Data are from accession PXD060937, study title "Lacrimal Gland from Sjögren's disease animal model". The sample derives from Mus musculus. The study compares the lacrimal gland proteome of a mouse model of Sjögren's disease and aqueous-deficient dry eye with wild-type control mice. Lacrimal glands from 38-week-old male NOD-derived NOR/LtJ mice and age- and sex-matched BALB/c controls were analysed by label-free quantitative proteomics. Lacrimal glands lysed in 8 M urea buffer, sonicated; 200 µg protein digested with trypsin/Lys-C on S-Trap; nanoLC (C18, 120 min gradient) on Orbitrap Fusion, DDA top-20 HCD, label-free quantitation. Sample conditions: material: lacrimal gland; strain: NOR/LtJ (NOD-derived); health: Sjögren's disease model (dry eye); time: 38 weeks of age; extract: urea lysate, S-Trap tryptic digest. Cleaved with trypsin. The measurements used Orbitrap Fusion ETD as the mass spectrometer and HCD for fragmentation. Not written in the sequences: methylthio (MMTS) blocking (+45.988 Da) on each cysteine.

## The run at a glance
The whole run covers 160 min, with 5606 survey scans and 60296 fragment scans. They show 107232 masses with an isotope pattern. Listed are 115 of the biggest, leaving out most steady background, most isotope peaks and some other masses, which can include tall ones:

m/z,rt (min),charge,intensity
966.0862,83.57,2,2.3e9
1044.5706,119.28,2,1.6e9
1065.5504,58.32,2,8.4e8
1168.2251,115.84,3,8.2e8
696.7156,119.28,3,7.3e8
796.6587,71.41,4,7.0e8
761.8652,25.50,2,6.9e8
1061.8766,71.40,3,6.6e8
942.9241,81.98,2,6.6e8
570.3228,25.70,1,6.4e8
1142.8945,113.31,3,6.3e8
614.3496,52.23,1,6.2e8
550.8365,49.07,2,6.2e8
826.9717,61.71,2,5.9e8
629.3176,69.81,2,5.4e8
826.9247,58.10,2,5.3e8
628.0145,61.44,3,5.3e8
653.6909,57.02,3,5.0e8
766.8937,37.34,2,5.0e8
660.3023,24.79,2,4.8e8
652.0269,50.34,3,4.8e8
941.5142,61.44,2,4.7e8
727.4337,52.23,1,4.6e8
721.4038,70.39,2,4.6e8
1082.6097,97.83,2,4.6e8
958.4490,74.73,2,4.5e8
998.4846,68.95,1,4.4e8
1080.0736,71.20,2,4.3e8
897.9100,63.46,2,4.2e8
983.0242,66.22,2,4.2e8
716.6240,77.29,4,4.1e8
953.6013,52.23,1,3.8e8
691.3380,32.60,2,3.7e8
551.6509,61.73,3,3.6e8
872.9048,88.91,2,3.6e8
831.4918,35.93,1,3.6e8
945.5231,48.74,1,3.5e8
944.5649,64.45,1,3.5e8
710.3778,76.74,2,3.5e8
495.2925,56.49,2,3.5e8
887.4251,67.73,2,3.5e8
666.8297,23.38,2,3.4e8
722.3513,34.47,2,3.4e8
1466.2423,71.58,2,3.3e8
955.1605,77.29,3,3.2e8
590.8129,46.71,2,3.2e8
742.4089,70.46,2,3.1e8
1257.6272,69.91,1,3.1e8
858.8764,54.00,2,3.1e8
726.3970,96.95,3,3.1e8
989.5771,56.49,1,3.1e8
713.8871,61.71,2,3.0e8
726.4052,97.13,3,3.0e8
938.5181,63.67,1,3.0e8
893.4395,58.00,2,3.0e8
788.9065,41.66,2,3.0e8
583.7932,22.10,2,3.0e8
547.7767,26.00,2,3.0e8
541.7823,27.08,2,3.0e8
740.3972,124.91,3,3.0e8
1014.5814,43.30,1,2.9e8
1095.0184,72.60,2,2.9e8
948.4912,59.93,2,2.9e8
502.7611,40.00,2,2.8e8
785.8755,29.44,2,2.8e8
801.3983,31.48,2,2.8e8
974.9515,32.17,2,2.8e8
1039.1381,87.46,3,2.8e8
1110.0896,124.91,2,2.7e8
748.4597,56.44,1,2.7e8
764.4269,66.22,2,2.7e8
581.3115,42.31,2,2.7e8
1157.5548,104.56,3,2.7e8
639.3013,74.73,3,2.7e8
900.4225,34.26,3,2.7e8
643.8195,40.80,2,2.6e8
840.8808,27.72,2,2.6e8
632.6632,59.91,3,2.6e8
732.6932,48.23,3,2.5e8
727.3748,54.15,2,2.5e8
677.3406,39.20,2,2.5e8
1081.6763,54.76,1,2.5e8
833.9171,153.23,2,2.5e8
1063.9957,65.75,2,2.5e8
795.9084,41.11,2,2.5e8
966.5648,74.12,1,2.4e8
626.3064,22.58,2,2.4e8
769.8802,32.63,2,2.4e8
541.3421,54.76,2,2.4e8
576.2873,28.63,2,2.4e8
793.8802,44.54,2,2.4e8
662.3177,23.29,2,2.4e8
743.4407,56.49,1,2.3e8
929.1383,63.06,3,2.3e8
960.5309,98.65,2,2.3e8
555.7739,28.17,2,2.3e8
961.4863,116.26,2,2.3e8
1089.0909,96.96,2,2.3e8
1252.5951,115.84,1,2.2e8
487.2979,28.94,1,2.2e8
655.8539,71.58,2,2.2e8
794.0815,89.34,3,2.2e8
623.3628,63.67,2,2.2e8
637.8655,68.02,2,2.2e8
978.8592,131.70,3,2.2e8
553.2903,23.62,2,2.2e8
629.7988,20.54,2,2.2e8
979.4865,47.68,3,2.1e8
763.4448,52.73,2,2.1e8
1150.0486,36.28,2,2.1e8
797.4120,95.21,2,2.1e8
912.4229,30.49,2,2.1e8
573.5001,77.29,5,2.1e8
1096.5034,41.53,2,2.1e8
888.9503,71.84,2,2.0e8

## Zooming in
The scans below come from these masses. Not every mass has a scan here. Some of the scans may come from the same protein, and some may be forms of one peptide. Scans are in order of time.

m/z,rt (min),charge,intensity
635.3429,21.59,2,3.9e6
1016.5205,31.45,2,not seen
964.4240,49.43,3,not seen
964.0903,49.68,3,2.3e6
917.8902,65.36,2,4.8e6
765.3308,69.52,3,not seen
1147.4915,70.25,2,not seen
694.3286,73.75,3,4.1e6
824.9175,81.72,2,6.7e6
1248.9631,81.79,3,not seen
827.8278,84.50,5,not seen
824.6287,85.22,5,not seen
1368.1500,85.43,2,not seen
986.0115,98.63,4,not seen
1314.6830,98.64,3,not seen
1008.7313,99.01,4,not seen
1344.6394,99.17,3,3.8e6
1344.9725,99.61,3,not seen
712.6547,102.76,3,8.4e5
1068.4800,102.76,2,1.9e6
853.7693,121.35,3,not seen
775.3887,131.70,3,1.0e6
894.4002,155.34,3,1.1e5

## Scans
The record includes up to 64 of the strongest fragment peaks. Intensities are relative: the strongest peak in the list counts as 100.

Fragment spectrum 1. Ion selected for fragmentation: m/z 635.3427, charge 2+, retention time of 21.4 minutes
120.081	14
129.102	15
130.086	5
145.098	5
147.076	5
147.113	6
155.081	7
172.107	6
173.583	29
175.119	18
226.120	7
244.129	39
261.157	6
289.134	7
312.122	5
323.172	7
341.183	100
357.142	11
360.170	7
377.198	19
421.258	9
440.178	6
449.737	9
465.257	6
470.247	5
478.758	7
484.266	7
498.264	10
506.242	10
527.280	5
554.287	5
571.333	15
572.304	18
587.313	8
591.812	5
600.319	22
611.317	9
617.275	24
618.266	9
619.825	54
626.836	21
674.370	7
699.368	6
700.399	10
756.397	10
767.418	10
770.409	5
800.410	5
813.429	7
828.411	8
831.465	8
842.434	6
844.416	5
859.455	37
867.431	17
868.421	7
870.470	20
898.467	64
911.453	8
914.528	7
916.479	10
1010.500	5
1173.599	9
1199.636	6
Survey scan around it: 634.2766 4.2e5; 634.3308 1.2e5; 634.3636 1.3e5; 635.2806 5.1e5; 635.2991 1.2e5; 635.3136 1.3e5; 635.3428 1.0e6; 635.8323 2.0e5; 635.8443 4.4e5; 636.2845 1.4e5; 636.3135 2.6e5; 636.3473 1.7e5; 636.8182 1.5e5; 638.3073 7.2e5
Assignments: nothing assigned
Sequences that fit: none found

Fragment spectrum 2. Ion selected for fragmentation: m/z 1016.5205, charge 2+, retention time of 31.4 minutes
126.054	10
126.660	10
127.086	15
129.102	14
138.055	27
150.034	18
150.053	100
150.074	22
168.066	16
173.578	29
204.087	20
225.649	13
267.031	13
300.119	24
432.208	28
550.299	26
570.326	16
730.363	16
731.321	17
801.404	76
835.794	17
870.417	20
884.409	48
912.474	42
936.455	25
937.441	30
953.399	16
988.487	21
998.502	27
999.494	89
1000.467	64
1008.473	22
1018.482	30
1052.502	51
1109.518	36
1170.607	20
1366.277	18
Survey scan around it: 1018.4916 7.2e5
Assignments:
* 730.363 = y6
* 801.404 = y7
* 999.494 = y9
* 129.102 = y1-H2O
Sequences that fit:
1. KNSTPVTSAFPTAKQDDPK, 60%
From: Neuroligin-1 (Nlgn1, Q99K10), if the peptide is right

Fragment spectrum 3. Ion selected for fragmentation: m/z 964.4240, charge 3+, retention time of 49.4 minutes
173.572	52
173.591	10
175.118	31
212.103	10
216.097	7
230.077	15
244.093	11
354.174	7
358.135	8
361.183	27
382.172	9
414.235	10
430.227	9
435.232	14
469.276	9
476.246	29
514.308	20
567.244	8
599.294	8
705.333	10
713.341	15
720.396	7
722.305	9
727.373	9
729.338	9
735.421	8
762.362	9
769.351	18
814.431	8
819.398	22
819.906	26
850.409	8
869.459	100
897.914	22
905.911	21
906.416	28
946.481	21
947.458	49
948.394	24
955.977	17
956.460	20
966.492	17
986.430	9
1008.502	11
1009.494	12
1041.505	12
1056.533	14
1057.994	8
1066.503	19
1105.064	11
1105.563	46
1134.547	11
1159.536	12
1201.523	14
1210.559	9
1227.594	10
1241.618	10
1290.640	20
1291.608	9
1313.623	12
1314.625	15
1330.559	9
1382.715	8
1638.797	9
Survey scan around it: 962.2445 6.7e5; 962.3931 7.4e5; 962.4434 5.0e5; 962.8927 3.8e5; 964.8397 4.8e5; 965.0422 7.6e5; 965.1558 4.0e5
Assignments:
* 175.118 = y1
* 514.308 = y4
* 869.459 = y8
* 435.232 = y8++
* 1041.505 = y10
* 1313.623 = y13
* 1638.797 = y16
* 819.906 = y16++
* 1066.503 = y20++
* 1159.536 = y21++
* 230.077 = b2
* 358.135 = b3
* 966.492 = y9-H2O
* 705.333 = y14-NH3++
* 762.362 = y15-H2O++
* 1201.523 = y22-NH3++
* 1314.625 = y13 13C
Sequences that fit:
1. NDQDTWDYTNPN[+0.9840]LSGQGDPGSNPNKR, 40%
2. NDQDTWDYTNPNLSGQGDPGSNPNKR selected as M+1, 25%
3. NDQDTWDYTN[+0.9840]PNLSGQGDPGSNPNKR, 15%
4. NDQDTWDYTNPNLSGQ[+0.9840]GDPGSNPNKR, 5%
From: Heterogeneous nuclear ribonucleoprotein L (Hnrnpl, Q8R081)

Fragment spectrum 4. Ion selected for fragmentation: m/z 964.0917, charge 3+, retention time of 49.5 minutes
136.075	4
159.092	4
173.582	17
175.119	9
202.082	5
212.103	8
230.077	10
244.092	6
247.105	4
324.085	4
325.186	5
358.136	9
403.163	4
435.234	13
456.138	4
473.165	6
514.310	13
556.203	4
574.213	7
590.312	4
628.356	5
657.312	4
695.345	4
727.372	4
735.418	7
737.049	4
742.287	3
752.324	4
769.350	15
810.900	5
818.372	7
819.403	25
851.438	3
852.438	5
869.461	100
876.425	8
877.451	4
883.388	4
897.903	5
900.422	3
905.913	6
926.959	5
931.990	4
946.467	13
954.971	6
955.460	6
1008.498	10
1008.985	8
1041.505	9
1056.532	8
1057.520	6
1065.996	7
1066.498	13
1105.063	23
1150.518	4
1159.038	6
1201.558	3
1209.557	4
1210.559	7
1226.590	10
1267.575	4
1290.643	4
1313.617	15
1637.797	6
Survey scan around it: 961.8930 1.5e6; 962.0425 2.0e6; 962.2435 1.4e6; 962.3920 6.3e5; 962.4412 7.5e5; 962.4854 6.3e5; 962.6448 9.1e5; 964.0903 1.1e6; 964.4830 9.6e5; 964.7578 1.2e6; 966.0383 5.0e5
Assignments:
* 175.119 = y1
* 514.310 = y4
* 628.356 = y5
* 869.461 = y8
* 435.234 = y8++
* 1041.505 = y10
* 1226.590 = y12
* 1313.617 = y13
* 657.312 = y13++
* 1637.797 = y16
* 819.403 = y16++
* 876.425 = y17++
* 926.959 = y18++
* 1065.996 = y20++
* 1159.038 = y21++
* 1209.557 = y22++
* 230.077 = b2
* 358.136 = b3
* 473.165 = b4
* 574.213 = b5
* 851.438 = y8-H2O
* 852.438 = y8-NH3
* 810.900 = y16-NH3++
* 1150.518 = y21-NH3++
* 456.138 = b4-NH3
* 556.203 = b5-H2O
* 742.287 = b6-H2O
* 202.082 = a2
* 212.103 = internal NP
* 244.092 = internal DQ
* 325.186 = internal PNL
* 403.163 = internal DTW
* 136.075 = imm(Y)
* 159.092 = imm(W)
* 1066.498 = y20++ 13C
Sequences that fit:
1. NDQDTWDYTNPNLSGQGDPGSNPNKR, 99%
From: Heterogeneous nuclear ribonucleoprotein L (Hnrnpl, Q8R081)

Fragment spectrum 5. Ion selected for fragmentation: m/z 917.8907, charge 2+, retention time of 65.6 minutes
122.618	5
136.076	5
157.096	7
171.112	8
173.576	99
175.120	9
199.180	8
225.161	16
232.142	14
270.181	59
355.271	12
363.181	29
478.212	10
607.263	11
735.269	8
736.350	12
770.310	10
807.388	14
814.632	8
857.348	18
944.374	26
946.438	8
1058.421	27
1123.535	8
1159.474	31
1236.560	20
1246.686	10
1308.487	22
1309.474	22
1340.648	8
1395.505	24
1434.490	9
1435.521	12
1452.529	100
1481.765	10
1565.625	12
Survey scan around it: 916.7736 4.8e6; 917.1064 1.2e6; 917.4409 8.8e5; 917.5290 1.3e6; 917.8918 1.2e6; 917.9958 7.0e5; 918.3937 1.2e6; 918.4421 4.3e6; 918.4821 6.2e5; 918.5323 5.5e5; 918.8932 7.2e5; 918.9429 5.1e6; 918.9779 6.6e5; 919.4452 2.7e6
Assignments:
* 175.120 = y1
* 232.142 = y2
* 363.181 = y3
* 478.212 = y4
* 770.310 = y6
* 857.348 = y7
* 944.374 = y8
* 1058.421 = y9
* 1159.474 = y10
* 1308.487 = y11
* 1395.505 = y12
* 1452.529 = y13
* 1565.625 = y14
* 157.096 = b2
* 270.181 = b3
* 1434.490 = y13-H2O
* 1435.521 = y13-NH3
* 171.112 = internal GL
* 136.076 = imm(Y)
Sequences that fit:
1. VGLIGSCTNSSYEDMGR, 99%
From: Aconitate hydratase, mitochondrial (Aco2, Q99KI0)

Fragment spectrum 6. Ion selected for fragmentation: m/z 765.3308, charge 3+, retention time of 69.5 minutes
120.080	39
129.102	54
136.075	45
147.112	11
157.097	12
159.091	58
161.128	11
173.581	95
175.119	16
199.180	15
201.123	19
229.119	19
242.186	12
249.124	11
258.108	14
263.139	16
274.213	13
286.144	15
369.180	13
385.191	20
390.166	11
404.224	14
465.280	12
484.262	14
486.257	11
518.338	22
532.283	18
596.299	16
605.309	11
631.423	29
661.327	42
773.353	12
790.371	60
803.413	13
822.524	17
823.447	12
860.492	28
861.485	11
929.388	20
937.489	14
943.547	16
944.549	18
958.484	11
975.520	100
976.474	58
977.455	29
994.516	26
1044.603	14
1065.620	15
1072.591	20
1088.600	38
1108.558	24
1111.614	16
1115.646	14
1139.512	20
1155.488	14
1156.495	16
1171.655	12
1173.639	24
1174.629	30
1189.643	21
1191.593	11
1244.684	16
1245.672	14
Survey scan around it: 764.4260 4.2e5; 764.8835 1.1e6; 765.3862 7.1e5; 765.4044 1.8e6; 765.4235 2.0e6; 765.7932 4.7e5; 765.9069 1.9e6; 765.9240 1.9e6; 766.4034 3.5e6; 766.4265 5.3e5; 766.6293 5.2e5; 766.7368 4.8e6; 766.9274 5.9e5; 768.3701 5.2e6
Assignments:
* 175.119 = y1
* 404.224 = y3
* 532.283 = y4
* 661.327 = y5
* 790.371 = y6
* 1139.512 = y8
* 929.388 = b8
* 1155.488 = b10
* 390.166 = internal PEY
* 136.075 = imm(Y)
* 159.091 = imm(W)
* 1156.495 = b10 13C
Sequences that fit:
1. APWMEQEGPEYWEEQTQR, 90%
From: H-2 class I histocompatibility antigen, K-D alpha chain (H2-K1, P01902)

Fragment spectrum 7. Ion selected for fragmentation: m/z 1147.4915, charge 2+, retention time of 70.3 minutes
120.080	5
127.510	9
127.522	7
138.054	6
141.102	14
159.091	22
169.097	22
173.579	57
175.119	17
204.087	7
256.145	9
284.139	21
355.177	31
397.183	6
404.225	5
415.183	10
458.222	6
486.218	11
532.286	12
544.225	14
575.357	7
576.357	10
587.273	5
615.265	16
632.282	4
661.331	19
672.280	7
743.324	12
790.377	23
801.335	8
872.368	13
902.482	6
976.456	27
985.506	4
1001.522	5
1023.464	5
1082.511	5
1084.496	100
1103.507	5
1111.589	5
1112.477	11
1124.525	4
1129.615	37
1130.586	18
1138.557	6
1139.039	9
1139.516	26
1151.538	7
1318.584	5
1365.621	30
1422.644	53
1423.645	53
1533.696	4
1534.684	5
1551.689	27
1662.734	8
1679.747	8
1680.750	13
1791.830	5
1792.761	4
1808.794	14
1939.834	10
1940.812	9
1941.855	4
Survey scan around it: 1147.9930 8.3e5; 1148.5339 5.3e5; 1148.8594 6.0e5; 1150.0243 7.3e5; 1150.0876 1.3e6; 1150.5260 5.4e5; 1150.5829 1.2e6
The same neutral mass as scan 6, at another charge. The peaks in common include that scan's y1, y3, y4, y5, y6 and y8.
Assignments:
* 175.119 = y1
* 404.225 = y3
* 532.286 = y4
* 661.331 = y5
* 790.377 = y6
* 976.456 = y7
* 1139.516 = y8
* 1365.621 = y10
* 1422.644 = y11
* 1551.689 = y12
* 1679.747 = y13
* 1808.794 = y14
* 1939.834 = y15
* 169.097 = b2
* 355.177 = b3
* 486.218 = b4
* 615.265 = b5
* 743.324 = b6
* 872.368 = b7
* 1533.696 = y12-H2O
* 1534.684 = y12-NH3
* 1662.734 = y13-NH3
* 141.102 = a2
* 587.273 = a5
* 415.183 = internal PWM
* 544.225 = internal PWME
* 801.335 = internal PWMEQE
* 159.091 = imm(W)
* 1423.645 = y11 13C
* 1680.750 = y13 13C
Sequences that fit:
1. APWMEQEGPEYWEEQTQR, 99%
From: H-2 class I histocompatibility antigen, K-D alpha chain (H2-K1, P01902)

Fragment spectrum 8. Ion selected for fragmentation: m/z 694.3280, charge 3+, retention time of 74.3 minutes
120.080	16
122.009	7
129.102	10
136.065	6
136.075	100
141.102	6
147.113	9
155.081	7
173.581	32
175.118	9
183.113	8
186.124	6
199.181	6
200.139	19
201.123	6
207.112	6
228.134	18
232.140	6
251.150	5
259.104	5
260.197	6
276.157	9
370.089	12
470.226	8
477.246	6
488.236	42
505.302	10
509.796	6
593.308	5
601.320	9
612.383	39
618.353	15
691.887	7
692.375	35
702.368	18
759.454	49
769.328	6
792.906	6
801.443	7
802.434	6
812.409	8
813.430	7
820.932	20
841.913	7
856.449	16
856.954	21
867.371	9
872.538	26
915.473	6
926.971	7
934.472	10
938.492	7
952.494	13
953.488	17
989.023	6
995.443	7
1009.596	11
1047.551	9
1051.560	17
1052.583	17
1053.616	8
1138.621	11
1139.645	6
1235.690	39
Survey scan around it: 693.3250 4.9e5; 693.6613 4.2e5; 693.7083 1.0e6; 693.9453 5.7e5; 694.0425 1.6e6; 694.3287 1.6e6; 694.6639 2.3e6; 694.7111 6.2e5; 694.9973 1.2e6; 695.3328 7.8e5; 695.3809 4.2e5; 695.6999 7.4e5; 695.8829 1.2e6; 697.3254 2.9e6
Assignments:
* 175.118 = y1
* 232.140 = y2
* 612.383 = y6
* 759.454 = y7
* 872.538 = y8
* 1009.596 = y9
* 505.302 = y9++
* 1235.690 = y11
* 618.353 = y11++
* 691.887 = y12++
* 820.932 = y15++
* 856.449 = y16++
* 370.089 = b3
* 867.371 = b16-NH3++
* 122.009 = a1
* 251.150 = internal HI
* 259.104 = internal GSN
* 477.246 = internal PEHI
* 120.080 = imm(F)
* 136.075 = imm(Y)
* 856.954 = y16++ 13C
Sequences that fit:
1. CGYAGSNFPEHIFPALVGR, 99%
From: Actin-related protein 2 (Actr2, P61161)

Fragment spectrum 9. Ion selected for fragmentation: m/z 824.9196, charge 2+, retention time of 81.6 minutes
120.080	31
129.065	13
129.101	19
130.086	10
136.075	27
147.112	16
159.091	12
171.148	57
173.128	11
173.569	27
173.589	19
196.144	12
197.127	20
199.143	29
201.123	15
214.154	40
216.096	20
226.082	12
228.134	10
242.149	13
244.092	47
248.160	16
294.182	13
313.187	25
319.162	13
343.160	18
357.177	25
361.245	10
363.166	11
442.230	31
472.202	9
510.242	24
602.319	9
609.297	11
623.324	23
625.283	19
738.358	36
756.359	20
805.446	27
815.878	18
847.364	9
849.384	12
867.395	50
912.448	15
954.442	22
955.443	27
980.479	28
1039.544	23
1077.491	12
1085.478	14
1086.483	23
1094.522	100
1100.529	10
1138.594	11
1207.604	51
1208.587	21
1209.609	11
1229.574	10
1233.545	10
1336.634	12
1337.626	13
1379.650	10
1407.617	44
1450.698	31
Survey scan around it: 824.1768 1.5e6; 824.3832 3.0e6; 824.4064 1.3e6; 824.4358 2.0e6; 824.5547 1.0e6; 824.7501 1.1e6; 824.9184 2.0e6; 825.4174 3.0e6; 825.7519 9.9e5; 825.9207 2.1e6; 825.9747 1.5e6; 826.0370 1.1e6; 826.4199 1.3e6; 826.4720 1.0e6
Assignments:
* 147.112 = y1
* 248.160 = y2
* 361.245 = y3
* 510.242 = y4
* 623.324 = y5
* 738.358 = y6
* 867.395 = y7
* 980.479 = y8
* 1094.522 = y9
* 1207.604 = y10
* 1450.698 = y12
* 199.143 = b2
* 313.187 = b3
* 442.230 = b4
* 129.101 = y1-H2O
* 130.086 = y1-NH3
* 849.384 = y7-H2O
* 1077.491 = y9-NH3
* 171.148 = a2
* 216.096 = internal NE-CO
* 226.082 = internal NE-H2O
* 228.134 = internal IN
* 244.092 = internal NE
* 343.160 = internal VNE
* 357.177 = internal NEI
* 472.202 = internal NIED
Sequences that fit:
1. VVNEINIEDLCLTK, 99%
From: CDGSH iron-sulfur domain-containing protein 2 (Cisd2, Q9CQB5)

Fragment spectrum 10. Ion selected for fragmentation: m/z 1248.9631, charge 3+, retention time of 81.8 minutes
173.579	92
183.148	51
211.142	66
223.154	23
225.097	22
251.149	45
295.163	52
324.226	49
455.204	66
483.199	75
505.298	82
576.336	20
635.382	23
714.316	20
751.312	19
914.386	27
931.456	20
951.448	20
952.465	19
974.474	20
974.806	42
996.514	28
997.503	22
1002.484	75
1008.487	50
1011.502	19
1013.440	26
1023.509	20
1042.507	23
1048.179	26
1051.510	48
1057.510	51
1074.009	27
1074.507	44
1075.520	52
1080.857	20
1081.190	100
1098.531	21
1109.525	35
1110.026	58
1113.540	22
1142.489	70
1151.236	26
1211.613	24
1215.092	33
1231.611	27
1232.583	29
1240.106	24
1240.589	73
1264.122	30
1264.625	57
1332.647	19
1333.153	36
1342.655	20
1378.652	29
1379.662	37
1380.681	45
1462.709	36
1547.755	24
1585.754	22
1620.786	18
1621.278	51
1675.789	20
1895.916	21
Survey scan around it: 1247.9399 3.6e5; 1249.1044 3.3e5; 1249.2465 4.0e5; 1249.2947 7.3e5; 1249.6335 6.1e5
Assignments:
* 295.163 = y2
* 505.298 = y4
* 576.336 = y5
* 483.199 = b4
* 751.312 = b7
* 914.386 = b8
* 1013.440 = b9
* 1142.489 = b10
* 1074.009 = b20++
* 1109.525 = b21++
* 1264.122 = b24++
* 1332.647 = b25++
* 1620.786 = b30++
* 455.204 = a4
* 324.226 = internal PIL
* 1074.507 = b20++ 13C
* 1110.026 = b21++ 13C
* 1264.625 = b24++ 13C
* 1333.153 = b25++ 13C
* 1621.278 = b30++ 13C
Sequences that fit:
1. VMDHPGNYVEPTIVTGLAHDAPIVHQETFAPILY, 90%
From: Alpha-aminoadipic semialdehyde dehydrogenase (Aldh7a1, Q9DBF1)

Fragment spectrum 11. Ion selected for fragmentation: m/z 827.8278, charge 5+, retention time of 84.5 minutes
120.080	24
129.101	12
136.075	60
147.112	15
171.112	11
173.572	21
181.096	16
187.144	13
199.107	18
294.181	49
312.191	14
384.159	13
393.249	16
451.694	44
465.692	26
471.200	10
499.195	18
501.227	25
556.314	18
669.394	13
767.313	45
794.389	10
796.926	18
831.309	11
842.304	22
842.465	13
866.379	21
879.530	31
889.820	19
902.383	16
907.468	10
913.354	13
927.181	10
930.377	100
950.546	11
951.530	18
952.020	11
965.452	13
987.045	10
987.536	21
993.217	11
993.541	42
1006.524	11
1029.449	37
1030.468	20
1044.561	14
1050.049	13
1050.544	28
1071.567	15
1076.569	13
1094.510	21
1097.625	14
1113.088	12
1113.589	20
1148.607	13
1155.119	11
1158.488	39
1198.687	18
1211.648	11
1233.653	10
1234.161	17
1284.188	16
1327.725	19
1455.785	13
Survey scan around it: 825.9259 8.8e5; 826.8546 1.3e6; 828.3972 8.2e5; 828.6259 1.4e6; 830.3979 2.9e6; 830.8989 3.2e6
Assignments:
* 147.112 = y1
* 294.181 = y2
* 393.249 = y3
* 556.314 = y4
* 669.394 = y5
* 879.530 = y7
* 1097.625 = y9
* 1198.687 = y10
* 1327.725 = y11
* 1455.785 = y12
* 796.926 = y13++
* 951.530 = y16++
* 987.045 = y17++
* 1044.561 = y18++
* 1113.088 = y19++
* 1148.607 = y20++
* 1233.653 = y22++
* 1284.188 = y23++
* 927.181 = y25+++
* 993.217 = y27+++
* 499.195 = b4
* 767.313 = b7
* 384.159 = b7++
* 930.377 = b8
* 465.692 = b8++
* 1029.449 = b9
* 1158.488 = b10
* 129.101 = y1-H2O
* 866.379 = b8-CH4SO
* 913.354 = b8-NH3
* 965.452 = b9-CH4SO
* 471.200 = a4
* 902.383 = a8
* 171.112 = internal GL
* 181.096 = internal PT-H2O
* 199.107 = internal PT
* 312.191 = internal PTI
* 120.080 = imm(F)
* 136.075 = imm(Y)
* 1113.589 = y19++ 13C
* 1234.161 = y22++ 13C
Sequences that fit:
1. VM[+15.9949]DHPGNYVEPTIVTGLAHDAPIVHQETFAPILYVFK, 99%
From: Alpha-aminoadipic semialdehyde dehydrogenase (Aldh7a1, Q9DBF1)

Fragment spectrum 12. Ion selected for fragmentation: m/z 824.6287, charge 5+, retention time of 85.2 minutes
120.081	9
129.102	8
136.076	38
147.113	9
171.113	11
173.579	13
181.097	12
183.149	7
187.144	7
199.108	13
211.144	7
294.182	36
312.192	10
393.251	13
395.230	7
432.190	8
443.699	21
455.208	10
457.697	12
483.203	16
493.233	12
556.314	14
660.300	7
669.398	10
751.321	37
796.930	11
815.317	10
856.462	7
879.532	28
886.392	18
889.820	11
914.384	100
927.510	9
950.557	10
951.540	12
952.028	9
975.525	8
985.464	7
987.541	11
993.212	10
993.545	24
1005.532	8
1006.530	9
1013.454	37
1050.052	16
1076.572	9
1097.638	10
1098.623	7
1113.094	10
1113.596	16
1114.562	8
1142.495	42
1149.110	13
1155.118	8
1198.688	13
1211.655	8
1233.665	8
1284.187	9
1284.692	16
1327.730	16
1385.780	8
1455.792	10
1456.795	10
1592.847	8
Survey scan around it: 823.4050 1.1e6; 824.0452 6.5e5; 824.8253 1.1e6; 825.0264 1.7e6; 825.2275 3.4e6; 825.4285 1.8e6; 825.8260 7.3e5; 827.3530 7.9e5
Compared with scan 11, the neutral mass is about 16.00 Da lighter. Recurring here: scan 11's y11, y12, y13++, y16++, y19++, y22++, y23++ and y27+++. Shifted by that mass, divided by the ion's charge: scan 11's b4 to 483.203, b7 to 751.321, b8 to 914.384, b8++ to 457.697, b9 to 1013.454.
Assignments:
* 147.113 = y1
* 294.182 = y2
* 393.251 = y3
* 556.314 = y4
* 669.398 = y5
* 879.532 = y7
* 1097.638 = y9
* 1198.688 = y10
* 1327.730 = y11
* 1455.792 = y12
* 1592.847 = y13
* 796.930 = y13++
* 951.540 = y16++
* 1113.094 = y19++
* 1233.665 = y22++
* 1284.187 = y23++
* 856.462 = y23+++
* 993.212 = y27+++
* 483.203 = b4
* 751.321 = b7
* 914.384 = b8
* 457.697 = b8++
* 1013.454 = b9
* 1142.495 = b10
* 129.102 = y1-H2O
* 455.208 = a4
* 886.392 = a8
* 985.464 = a9
* 171.113 = internal GL
* 181.097 = internal PT-H2O
* 183.149 = internal PI-CO
* 199.108 = internal PT
* 211.144 = internal PI
* 312.192 = internal PTI
* 432.190 = internal PGNY
* 660.300 = internal PGNYVE
* 120.081 = imm(F)
* 136.076 = imm(Y)
* 993.545 = y27+++ 13C
* 1113.596 = y19++ 13C
* 1284.692 = y23++ 13C
* 1456.795 = y12 13C
Sequences that fit:
1. VMDHPGNYVEPTIVTGLAHDAPIVHQETFAPILYVFK, 99%
From: Alpha-aminoadipic semialdehyde dehydrogenase (Aldh7a1, Q9DBF1)

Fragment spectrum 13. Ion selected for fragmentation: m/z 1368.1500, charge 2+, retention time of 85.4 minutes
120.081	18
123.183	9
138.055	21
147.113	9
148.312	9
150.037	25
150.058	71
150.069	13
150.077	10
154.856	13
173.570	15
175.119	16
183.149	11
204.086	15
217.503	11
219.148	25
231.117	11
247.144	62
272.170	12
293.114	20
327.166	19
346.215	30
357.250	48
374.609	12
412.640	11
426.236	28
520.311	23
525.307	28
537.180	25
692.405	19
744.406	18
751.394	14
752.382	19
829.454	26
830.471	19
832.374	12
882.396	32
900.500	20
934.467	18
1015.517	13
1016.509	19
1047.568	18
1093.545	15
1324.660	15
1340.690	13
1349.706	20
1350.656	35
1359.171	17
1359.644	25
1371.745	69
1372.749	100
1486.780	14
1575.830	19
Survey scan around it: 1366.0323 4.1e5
Assignments:
* 147.113 = y1
* 357.250 = y3
* 520.311 = y4
* 692.405 = y6
* 829.454 = y7
* 900.500 = y8
* 1371.745 = y12
* 1486.780 = y13
* 247.144 = b2
* 346.215 = b3
* 882.396 = b7
* 219.148 = a2
* 537.180 = internal YEED
* 120.081 = imm(F)
* 1372.749 = y12 13C
Sequences that fit:
1. FVVYEEDMFSDPNFLAHATYPIK selected as M+2, 98%
From: 1-phosphatidylinositol 4,5-bisphosphate phosphodiesterase gamma-2 (Plcg2, Q8CIH5)

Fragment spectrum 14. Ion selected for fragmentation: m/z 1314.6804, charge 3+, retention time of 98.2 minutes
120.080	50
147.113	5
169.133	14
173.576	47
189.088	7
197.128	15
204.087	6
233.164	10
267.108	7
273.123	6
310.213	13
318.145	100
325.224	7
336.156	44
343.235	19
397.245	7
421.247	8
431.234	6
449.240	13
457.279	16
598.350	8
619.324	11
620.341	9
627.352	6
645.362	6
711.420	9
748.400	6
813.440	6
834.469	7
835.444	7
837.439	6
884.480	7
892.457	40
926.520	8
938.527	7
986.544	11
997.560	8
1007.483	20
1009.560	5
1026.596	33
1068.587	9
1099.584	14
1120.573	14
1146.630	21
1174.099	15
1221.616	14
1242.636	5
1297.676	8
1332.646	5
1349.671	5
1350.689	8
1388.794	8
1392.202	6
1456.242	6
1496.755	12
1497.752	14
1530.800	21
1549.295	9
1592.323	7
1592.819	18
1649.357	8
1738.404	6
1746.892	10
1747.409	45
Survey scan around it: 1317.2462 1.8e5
Assignments:
* 147.113 = y1
* 343.235 = y3
* 457.279 = y4
* 620.341 = y5
* 748.400 = y6
* 835.444 = y7
* 892.457 = y8
* 1007.483 = y9
* 1120.573 = y10
* 1221.616 = y11
* 1349.671 = y12
* 1496.755 = y13
* 1174.099 = y21++
* 1242.636 = y22++
* 1392.202 = y25++
* 1456.242 = y26++
* 1549.295 = y28++
* 1592.819 = y29++
* 1649.357 = y30++
* 1747.409 = y32++
* 189.088 = b2
* 336.156 = b3
* 449.240 = b4
* 645.362 = b6
* 325.224 = y3-H2O
* 1332.646 = y12-NH3
* 1738.404 = y32-H2O++
* 318.145 = b3-H2O
* 431.234 = b4-H2O
* 627.352 = b6-H2O
* 421.247 = a4
* 169.133 = internal PV-CO
* 197.128 = internal PV
* 273.123 = internal GSQ
* 310.213 = internal LPV
* 397.245 = internal PVLS
* 120.080 = imm(F)
* 1497.752 = y13 13C
Sequences that fit:
1. STFLPVLSSVQN[+0.9840]LAHPPEVVLTDFQTLDGSQYNPVK, 85%
2. STFLPVLSSVQ[+0.9840]NLAHPPEVVLTDFQTLDGSQYNPVK, 5%
The fragments leave the site open.
From: Bifunctional coenzyme A synthase (Coasy, Q9DBL7)

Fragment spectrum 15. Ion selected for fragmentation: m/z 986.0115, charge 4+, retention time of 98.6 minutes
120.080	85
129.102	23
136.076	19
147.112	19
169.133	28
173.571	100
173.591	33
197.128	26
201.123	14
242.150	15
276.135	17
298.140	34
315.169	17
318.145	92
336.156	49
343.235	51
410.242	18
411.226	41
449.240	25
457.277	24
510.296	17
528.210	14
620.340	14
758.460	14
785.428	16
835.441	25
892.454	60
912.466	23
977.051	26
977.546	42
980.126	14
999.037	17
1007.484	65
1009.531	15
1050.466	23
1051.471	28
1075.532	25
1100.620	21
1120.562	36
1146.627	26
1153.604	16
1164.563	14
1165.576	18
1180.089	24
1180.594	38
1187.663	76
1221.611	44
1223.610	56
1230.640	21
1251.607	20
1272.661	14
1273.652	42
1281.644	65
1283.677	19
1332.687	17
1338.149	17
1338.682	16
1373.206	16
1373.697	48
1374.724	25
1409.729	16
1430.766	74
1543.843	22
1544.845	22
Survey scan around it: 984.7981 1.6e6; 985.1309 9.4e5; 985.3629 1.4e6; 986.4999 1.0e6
Relative to scan 14, this peptide measures about 1.00 Da lighter. The peaks in common include scan 14's y1, y3, y4, y5, y8, y9, y10 and y11.
Assignments:
* 147.112 = y1
* 343.235 = y3
* 457.277 = y4
* 620.340 = y5
* 892.454 = y8
* 1007.484 = y9
* 1120.562 = y10
* 1221.611 = y11
* 336.156 = b3
* 449.240 = b4
* 129.102 = y1-H2O
* 1165.576 = y21-NH3++
* 318.145 = b3-H2O
* 315.169 = internal SVQ
* 120.080 = imm(F)
* 136.076 = imm(Y)
Sequences that fit:
1. STFLPVLSSVQNLAHPPEVVLTDFQTLDGSQYNPVK, 90%
From: Bifunctional coenzyme A synthase (Coasy, Q9DBL7)

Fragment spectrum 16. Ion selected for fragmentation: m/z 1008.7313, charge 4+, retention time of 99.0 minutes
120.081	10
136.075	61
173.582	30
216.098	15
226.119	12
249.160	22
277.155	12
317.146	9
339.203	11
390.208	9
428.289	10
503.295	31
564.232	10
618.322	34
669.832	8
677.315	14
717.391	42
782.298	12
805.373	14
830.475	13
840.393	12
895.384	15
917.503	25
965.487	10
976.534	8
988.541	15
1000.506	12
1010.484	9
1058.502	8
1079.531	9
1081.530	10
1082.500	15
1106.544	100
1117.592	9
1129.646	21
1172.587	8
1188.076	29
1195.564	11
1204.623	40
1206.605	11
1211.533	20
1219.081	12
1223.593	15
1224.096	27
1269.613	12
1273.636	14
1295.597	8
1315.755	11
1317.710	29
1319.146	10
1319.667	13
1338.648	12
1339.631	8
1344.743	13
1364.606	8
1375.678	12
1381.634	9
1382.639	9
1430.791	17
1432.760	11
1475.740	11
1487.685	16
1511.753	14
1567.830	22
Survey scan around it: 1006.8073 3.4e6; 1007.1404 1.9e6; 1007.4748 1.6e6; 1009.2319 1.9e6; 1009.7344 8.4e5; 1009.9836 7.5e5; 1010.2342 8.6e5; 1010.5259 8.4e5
Assignments:
* 390.208 = y3
* 503.295 = y4
* 618.322 = y5
* 717.391 = y6
* 830.475 = y7
* 917.503 = y8
* 988.541 = y9
* 1117.592 = y10
* 1204.623 = y11
* 1317.710 = y12
* 1430.791 = y13
* 1567.830 = y14
* 1000.506 = y18++
* 1106.544 = y20++
* 1188.076 = y21++
* 1223.593 = y22++
* 277.155 = b2
* 677.315 = b6
* 840.393 = b7
* 1081.530 = b9
* 1195.564 = b10
* 1487.685 = b12
* 249.160 = a2
* 216.098 = internal NT
* 564.232 = internal PSESY
* 136.075 = imm(Y)
* 1224.096 = y22++ 13C
Sequences that fit:
1. LYPSESYLQNYEVAYPDCSPVHLISEASLVDLNTR, 99%
From: Mitochondrial amidoxime reducing component 2 (Mtarc2, Q922Q1)
Probably mixed in: QFAPIHAEAPEFIEMSVEQEILVTGIK (3+), giving b9 965.487, y10 1129.646, y12 1315.755, b12 1338.648

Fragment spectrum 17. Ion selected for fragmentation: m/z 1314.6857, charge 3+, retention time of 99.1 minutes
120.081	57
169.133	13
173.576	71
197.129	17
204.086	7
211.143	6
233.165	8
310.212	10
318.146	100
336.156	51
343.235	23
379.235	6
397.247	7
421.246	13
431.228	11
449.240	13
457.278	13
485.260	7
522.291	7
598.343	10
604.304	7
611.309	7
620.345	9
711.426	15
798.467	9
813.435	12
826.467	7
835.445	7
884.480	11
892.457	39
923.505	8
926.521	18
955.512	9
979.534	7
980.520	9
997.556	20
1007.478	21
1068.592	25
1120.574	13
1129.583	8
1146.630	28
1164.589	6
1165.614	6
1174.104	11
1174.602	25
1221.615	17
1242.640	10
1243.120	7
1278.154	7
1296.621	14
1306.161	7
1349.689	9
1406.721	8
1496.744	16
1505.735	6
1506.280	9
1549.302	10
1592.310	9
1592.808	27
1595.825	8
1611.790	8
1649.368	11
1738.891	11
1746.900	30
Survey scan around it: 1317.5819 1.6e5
Assignments:
* 343.235 = y3
* 457.278 = y4
* 620.345 = y5
* 835.445 = y7
* 892.457 = y8
* 1007.478 = y9
* 1120.574 = y10
* 1221.615 = y11
* 611.309 = y11++
* 1349.689 = y12
* 1496.744 = y13
* 1611.790 = y14
* 1174.104 = y21++
* 1242.640 = y22++
* 1278.154 = y23++
* 1592.310 = y29++
* 1746.900 = y32++
* 336.156 = b3
* 449.240 = b4
* 318.146 = b3-H2O
* 431.228 = b4-H2O
* 421.246 = a4
* 169.133 = internal PV-CO
* 197.129 = internal PV
* 211.143 = internal LP
* 310.212 = internal LPV
* 397.247 = internal PVLS
* 120.081 = imm(F)
* 1174.602 = y21++ 13C
* 1592.808 = y29++ 13C
Sequences that fit:
1. STFLPVLSSVQNLAHPPEVVLTDFQTLDGSQYNPVK selected as M+1, 85%
From: Bifunctional coenzyme A synthase (Coasy, Q9DBL7)

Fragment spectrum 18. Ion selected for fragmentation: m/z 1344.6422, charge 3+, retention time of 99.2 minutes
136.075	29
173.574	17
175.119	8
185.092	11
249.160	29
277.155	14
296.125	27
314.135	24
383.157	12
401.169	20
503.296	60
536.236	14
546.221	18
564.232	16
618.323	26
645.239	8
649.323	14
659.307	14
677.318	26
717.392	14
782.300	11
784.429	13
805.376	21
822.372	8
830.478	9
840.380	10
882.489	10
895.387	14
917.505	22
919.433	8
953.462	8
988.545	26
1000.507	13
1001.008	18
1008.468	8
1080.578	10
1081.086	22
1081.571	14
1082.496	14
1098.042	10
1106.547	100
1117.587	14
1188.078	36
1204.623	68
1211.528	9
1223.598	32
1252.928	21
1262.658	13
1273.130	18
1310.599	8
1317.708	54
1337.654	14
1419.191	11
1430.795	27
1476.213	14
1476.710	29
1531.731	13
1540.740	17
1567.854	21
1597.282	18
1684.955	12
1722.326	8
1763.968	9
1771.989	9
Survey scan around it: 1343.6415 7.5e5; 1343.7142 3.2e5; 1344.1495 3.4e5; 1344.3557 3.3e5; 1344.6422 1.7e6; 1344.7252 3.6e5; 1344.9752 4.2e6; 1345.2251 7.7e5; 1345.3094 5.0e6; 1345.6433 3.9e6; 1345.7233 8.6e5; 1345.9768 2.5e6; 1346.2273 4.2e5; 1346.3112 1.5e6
The same neutral mass as scan 16, at another charge and at about the same time. The peaks in common include scan 16's y11, y12, y13, y14, y18++, y20++, y21++ and y22++.
Assignments:
* 175.119 = y1
* 503.296 = y4
* 618.323 = y5
* 717.392 = y6
* 830.478 = y7
* 917.505 = y8
* 988.545 = y9
* 1117.587 = y10
* 1204.623 = y11
* 1317.708 = y12
* 1430.795 = y13
* 1567.854 = y14
* 784.429 = y14++
* 1763.968 = y16
* 882.489 = y16++
* 1000.507 = y18++
* 1106.547 = y20++
* 1188.078 = y21++
* 1223.598 = y22++
* 1273.130 = y23++
* 1337.654 = y24++
* 1419.191 = y25++
* 1476.213 = y26++
* 277.155 = b2
* 677.318 = b6
* 840.380 = b7
* 953.462 = b8
* 1098.042 = y20-NH3++
* 1531.731 = y27-NH3++
* 659.307 = b6-H2O
* 822.372 = b7-H2O
* 249.160 = a2
* 649.323 = a6
* 185.092 = internal PS
* 296.125 = internal PSE-H2O
* 314.135 = internal PSE
* 401.169 = internal PSES
* 564.232 = internal PSESY
* 645.239 = internal PDCSPV
* 136.075 = imm(Y)
* 1001.008 = y18++ 13C
* 1476.710 = y26++ 13C
Sequences that fit:
1. LYPSESYLQNYEVAYPDCSPVHLISEASLVDLNTR, 99%
From: Mitochondrial amidoxime reducing component 2 (Mtarc2, Q922Q1)

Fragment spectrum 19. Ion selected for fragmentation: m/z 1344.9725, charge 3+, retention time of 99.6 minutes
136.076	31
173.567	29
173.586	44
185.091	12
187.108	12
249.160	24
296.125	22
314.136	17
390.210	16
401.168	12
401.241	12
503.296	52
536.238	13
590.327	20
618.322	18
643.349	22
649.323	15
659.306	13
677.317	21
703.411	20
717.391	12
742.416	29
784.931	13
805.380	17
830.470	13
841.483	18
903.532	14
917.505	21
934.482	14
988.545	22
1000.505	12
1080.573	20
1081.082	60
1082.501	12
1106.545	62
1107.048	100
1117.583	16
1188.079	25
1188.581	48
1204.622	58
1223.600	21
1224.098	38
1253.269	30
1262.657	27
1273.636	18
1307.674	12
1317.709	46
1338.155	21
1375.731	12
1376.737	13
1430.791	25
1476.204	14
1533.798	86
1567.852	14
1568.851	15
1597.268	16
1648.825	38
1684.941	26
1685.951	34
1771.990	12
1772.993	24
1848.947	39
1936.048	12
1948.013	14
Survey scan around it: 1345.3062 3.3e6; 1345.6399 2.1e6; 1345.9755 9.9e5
Assignments:
* 390.210 = y3
* 503.296 = y4
* 618.322 = y5
* 717.391 = y6
* 830.470 = y7
* 917.505 = y8
* 988.545 = y9
* 1117.583 = y10
* 1204.622 = y11
* 1317.709 = y12
* 1430.791 = y13
* 1567.852 = y14
* 1000.505 = y18++
* 1106.545 = y20++
* 1188.079 = y21++
* 1223.600 = y22++
* 1476.204 = y26++
* 677.317 = b6
* 659.306 = b6-H2O
* 249.160 = a2
* 649.323 = a6
* 296.125 = internal PSE-H2O
* 314.136 = internal PSE
* 401.168 = internal PSES
* 136.076 = imm(Y)
* 1107.048 = y20++ 13C
* 1188.581 = y21++ 13C
* 1224.098 = y22++ 13C
* 1568.851 = y14 13C
Sequences that fit:
1. LYPSESYLQNYEVAYPDCSPVHLISEASLVDLNTR selected as M+1, 70%
2. LYPSESYLQ[+0.9840]NYEVAYPDCSPVHLISEASLVDLNTR, 20%
The 1 Da shift has two readings: isotope or deamidation.
From: Mitochondrial amidoxime reducing component 2 (Mtarc2, Q922Q1)

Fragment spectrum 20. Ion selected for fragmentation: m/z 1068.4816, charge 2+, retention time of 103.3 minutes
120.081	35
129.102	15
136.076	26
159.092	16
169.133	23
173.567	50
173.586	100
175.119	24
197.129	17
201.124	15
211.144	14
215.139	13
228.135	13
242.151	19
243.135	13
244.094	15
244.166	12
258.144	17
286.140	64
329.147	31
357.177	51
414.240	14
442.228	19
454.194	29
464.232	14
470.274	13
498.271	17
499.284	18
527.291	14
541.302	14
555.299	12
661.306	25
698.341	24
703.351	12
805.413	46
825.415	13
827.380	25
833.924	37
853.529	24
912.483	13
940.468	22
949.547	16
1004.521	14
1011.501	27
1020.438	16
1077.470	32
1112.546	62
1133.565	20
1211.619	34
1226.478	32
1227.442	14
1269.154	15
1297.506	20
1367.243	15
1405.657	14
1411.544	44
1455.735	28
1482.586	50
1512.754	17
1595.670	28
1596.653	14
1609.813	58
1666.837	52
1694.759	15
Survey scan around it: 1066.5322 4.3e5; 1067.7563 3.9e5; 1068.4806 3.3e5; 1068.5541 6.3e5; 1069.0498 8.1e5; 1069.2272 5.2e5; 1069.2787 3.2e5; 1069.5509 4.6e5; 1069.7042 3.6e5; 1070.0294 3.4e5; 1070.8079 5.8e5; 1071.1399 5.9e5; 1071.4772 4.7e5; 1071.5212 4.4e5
Assignments:
* 175.119 = y1
* 661.306 = y5
* 1020.438 = y8
* 1077.470 = y9
* 1226.478 = y10
* 1297.506 = y11
* 1411.544 = y12
* 1482.586 = y13
* 1595.670 = y14
* 1694.759 = y15
* 329.147 = b4
* 442.228 = b5
* 541.302 = b6
* 414.240 = a5
* 228.135 = internal GGI
* 159.092 = imm(W)
Sequences that fit:
1. DVGGIVLANACGPCIGQWDR, 99%
From: Aconitate hydratase, mitochondrial (Aco2, Q99KI0)
Probably mixed in: DGLALGPGPFVTALEYATDTK (2+), giving b3 286.140, b4 357.177, y6 698.341, y7 827.380, y8 940.468, y9 1011.501, y11 1211.619, y15 1609.813, y16 1666.837

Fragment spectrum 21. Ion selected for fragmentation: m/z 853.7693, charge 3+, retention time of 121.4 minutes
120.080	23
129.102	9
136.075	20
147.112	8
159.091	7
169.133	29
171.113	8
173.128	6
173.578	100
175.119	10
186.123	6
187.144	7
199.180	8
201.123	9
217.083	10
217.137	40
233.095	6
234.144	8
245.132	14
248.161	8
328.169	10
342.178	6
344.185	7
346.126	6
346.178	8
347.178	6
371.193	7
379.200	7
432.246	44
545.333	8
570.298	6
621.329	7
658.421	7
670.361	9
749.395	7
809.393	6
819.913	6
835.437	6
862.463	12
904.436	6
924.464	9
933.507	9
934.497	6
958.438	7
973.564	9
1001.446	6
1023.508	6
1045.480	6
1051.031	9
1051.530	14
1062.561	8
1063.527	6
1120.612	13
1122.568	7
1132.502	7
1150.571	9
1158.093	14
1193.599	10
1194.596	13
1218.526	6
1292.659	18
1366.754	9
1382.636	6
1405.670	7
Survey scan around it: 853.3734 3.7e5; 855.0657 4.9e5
Assignments:
* 147.112 = y1
* 248.161 = y2
* 379.200 = y3
* 621.329 = y5
* 749.395 = y6
* 862.463 = y7
* 933.507 = y8
* 1062.561 = y9
* 1193.599 = y10
* 1292.659 = y11
* 1051.031 = y18++
* 1158.093 = y20++
* 245.132 = b2
* 346.178 = b3
* 129.102 = y1-H2O
* 819.913 = y14-H2O++
* 328.169 = b3-H2O
* 570.298 = b5-H2O
* 1150.571 = b10-H2O
* 217.137 = a2
* 344.185 = internal TLE
* 346.126 = internal EES
* 371.193 = internal IQE
* 1051.530 = y18++ 13C
* 1194.596 = y10 13C
Sequences that fit:
1. IMTLEESVQHVVMEAIQELMTK, 99%
From: Protein Hook homolog 2 (Hook2, Q7TMK6)

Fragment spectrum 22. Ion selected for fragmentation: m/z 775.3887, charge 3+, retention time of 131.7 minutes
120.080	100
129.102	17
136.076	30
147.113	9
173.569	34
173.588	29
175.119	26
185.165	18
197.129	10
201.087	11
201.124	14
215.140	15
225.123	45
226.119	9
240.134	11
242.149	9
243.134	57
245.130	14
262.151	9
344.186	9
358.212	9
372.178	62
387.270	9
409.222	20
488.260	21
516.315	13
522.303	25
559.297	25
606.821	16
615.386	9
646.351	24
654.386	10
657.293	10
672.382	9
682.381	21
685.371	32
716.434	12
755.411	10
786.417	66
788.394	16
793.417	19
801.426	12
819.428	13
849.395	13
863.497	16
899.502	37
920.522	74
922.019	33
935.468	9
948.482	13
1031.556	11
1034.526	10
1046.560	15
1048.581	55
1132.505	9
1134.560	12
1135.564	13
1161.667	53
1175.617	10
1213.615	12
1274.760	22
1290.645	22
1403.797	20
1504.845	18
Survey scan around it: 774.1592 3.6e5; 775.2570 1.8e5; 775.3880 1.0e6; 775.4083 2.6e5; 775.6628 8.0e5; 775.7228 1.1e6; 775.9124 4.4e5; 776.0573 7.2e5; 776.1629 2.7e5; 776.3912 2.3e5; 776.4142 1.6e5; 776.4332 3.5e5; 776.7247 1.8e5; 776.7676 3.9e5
Assignments:
* 175.119 = y1
* 262.151 = y2
* 409.222 = y3
* 522.303 = y4
* 685.371 = y5
* 786.417 = y6
* 899.502 = y7
* 1046.560 = y8
* 1175.617 = y9
* 1290.645 = y10
* 788.394 = b7
* 935.468 = b8
* 1034.526 = b9
* 245.130 = y2-NH3
* 657.293 = b6-H2O
* 358.212 = internal PFL
* 120.080 = imm(F)
* 136.076 = imm(Y)
Sequences that fit:
1. ETAEPFLFVDEFLTYLFSR, 99%
From: 1-phosphatidylinositol 4,5-bisphosphate phosphodiesterase gamma-2 (Plcg2, Q8CIH5)

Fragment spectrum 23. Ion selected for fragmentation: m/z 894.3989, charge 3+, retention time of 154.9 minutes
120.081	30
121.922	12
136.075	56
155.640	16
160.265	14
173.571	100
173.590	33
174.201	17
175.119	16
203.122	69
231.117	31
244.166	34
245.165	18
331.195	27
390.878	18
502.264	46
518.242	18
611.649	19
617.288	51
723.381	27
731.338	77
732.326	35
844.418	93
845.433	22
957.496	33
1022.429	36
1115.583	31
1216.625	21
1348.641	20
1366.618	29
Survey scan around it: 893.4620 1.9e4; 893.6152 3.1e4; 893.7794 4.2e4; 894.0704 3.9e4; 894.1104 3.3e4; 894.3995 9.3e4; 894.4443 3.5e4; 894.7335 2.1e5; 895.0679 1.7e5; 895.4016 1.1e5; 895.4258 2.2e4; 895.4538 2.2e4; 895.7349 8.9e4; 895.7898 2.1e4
Assignments: nothing assigned
Sequences that fit: no peptide assigned

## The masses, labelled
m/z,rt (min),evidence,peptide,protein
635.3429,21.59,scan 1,unknown,-
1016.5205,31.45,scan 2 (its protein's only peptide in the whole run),KNSTPVTSAFPTAKQDDPK (uncertain),"Nlgn1, if the peptide is right (rests on one peptide)"
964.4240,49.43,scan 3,NDQDTWDYTNPN[+0.9840]LSGQGDPGSNPNKR (modification uncertain),Hnrnpl
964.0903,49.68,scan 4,NDQDTWDYTNPNLSGQGDPGSNPNKR,Hnrnpl
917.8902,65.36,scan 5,VGLIGSCTNSSYEDMGR,Aco2
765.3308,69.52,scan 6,APWMEQEGPEYWEEQTQR,H2-K1
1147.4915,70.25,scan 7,APWMEQEGPEYWEEQTQR,H2-K1
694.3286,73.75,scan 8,CGYAGSNFPEHIFPALVGR,Actr2
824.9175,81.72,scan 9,VVNEINIEDLCLTK,Cisd2
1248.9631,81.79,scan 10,VMDHPGNYVEPTIVTGLAHDAPIVHQETFAPILY,Aldh7a1
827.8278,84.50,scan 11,VM[+15.9949]DHPGNYVEPTIVTGLAHDAPIVHQETFAPILYVFK,Aldh7a1
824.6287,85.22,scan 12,VMDHPGNYVEPTIVTGLAHDAPIVHQETFAPILYVFK,Aldh7a1
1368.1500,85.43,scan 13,FVVYEEDMFSDPNFLAHATYPIK selected as M+2,Plcg2
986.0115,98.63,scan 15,STFLPVLSSVQNLAHPPEVVLTDFQTLDGSQYNPVK,Coasy
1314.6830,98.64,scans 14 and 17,STFLPVLSSVQN[+0.9840]LAHPPEVVLTDFQTLDGSQYNPVK (site uncertain),Coasy
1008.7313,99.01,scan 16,LYPSESYLQNYEVAYPDCSPVHLISEASLVDLNTR,Mtarc2
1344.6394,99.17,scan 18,LYPSESYLQNYEVAYPDCSPVHLISEASLVDLNTR,Mtarc2
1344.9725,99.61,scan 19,LYPSESYLQNYEVAYPDCSPVHLISEASLVDLNTR selected as M+1 (uncertain),Mtarc2
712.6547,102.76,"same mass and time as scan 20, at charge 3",DVGGIVLANACGPCIGQWDR,Aco2
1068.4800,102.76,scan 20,DVGGIVLANACGPCIGQWDR,Aco2
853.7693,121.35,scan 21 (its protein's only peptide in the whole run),IMTLEESVQHVVMEAIQELMTK,Hook2 (rests on one peptide)
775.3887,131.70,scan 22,ETAEPFLFVDEFLTYLFSR,Plcg2
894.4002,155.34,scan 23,unknown,-

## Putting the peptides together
- Scans 5 and 20: 2 peptides of Aconitate hydratase, mitochondrial (Aco2, Q99KI0). These scans cover residues 379-395 and 438-457 of its 780 residues.
- Scans 10, 11 and 12: 2 peptides of Alpha-aminoadipic semialdehyde dehydrogenase (Aldh7a1, Q9DBF1). These scans cover residues 401-437 of its 539 residues.
- Scans 13 and 22: 2 peptides of 1-phosphatidylinositol 4,5-bisphosphate phosphodiesterase gamma-2 (Plcg2, Q8CIH5). These scans cover residues 279-297 and 1134-1156 of its 1265 residues.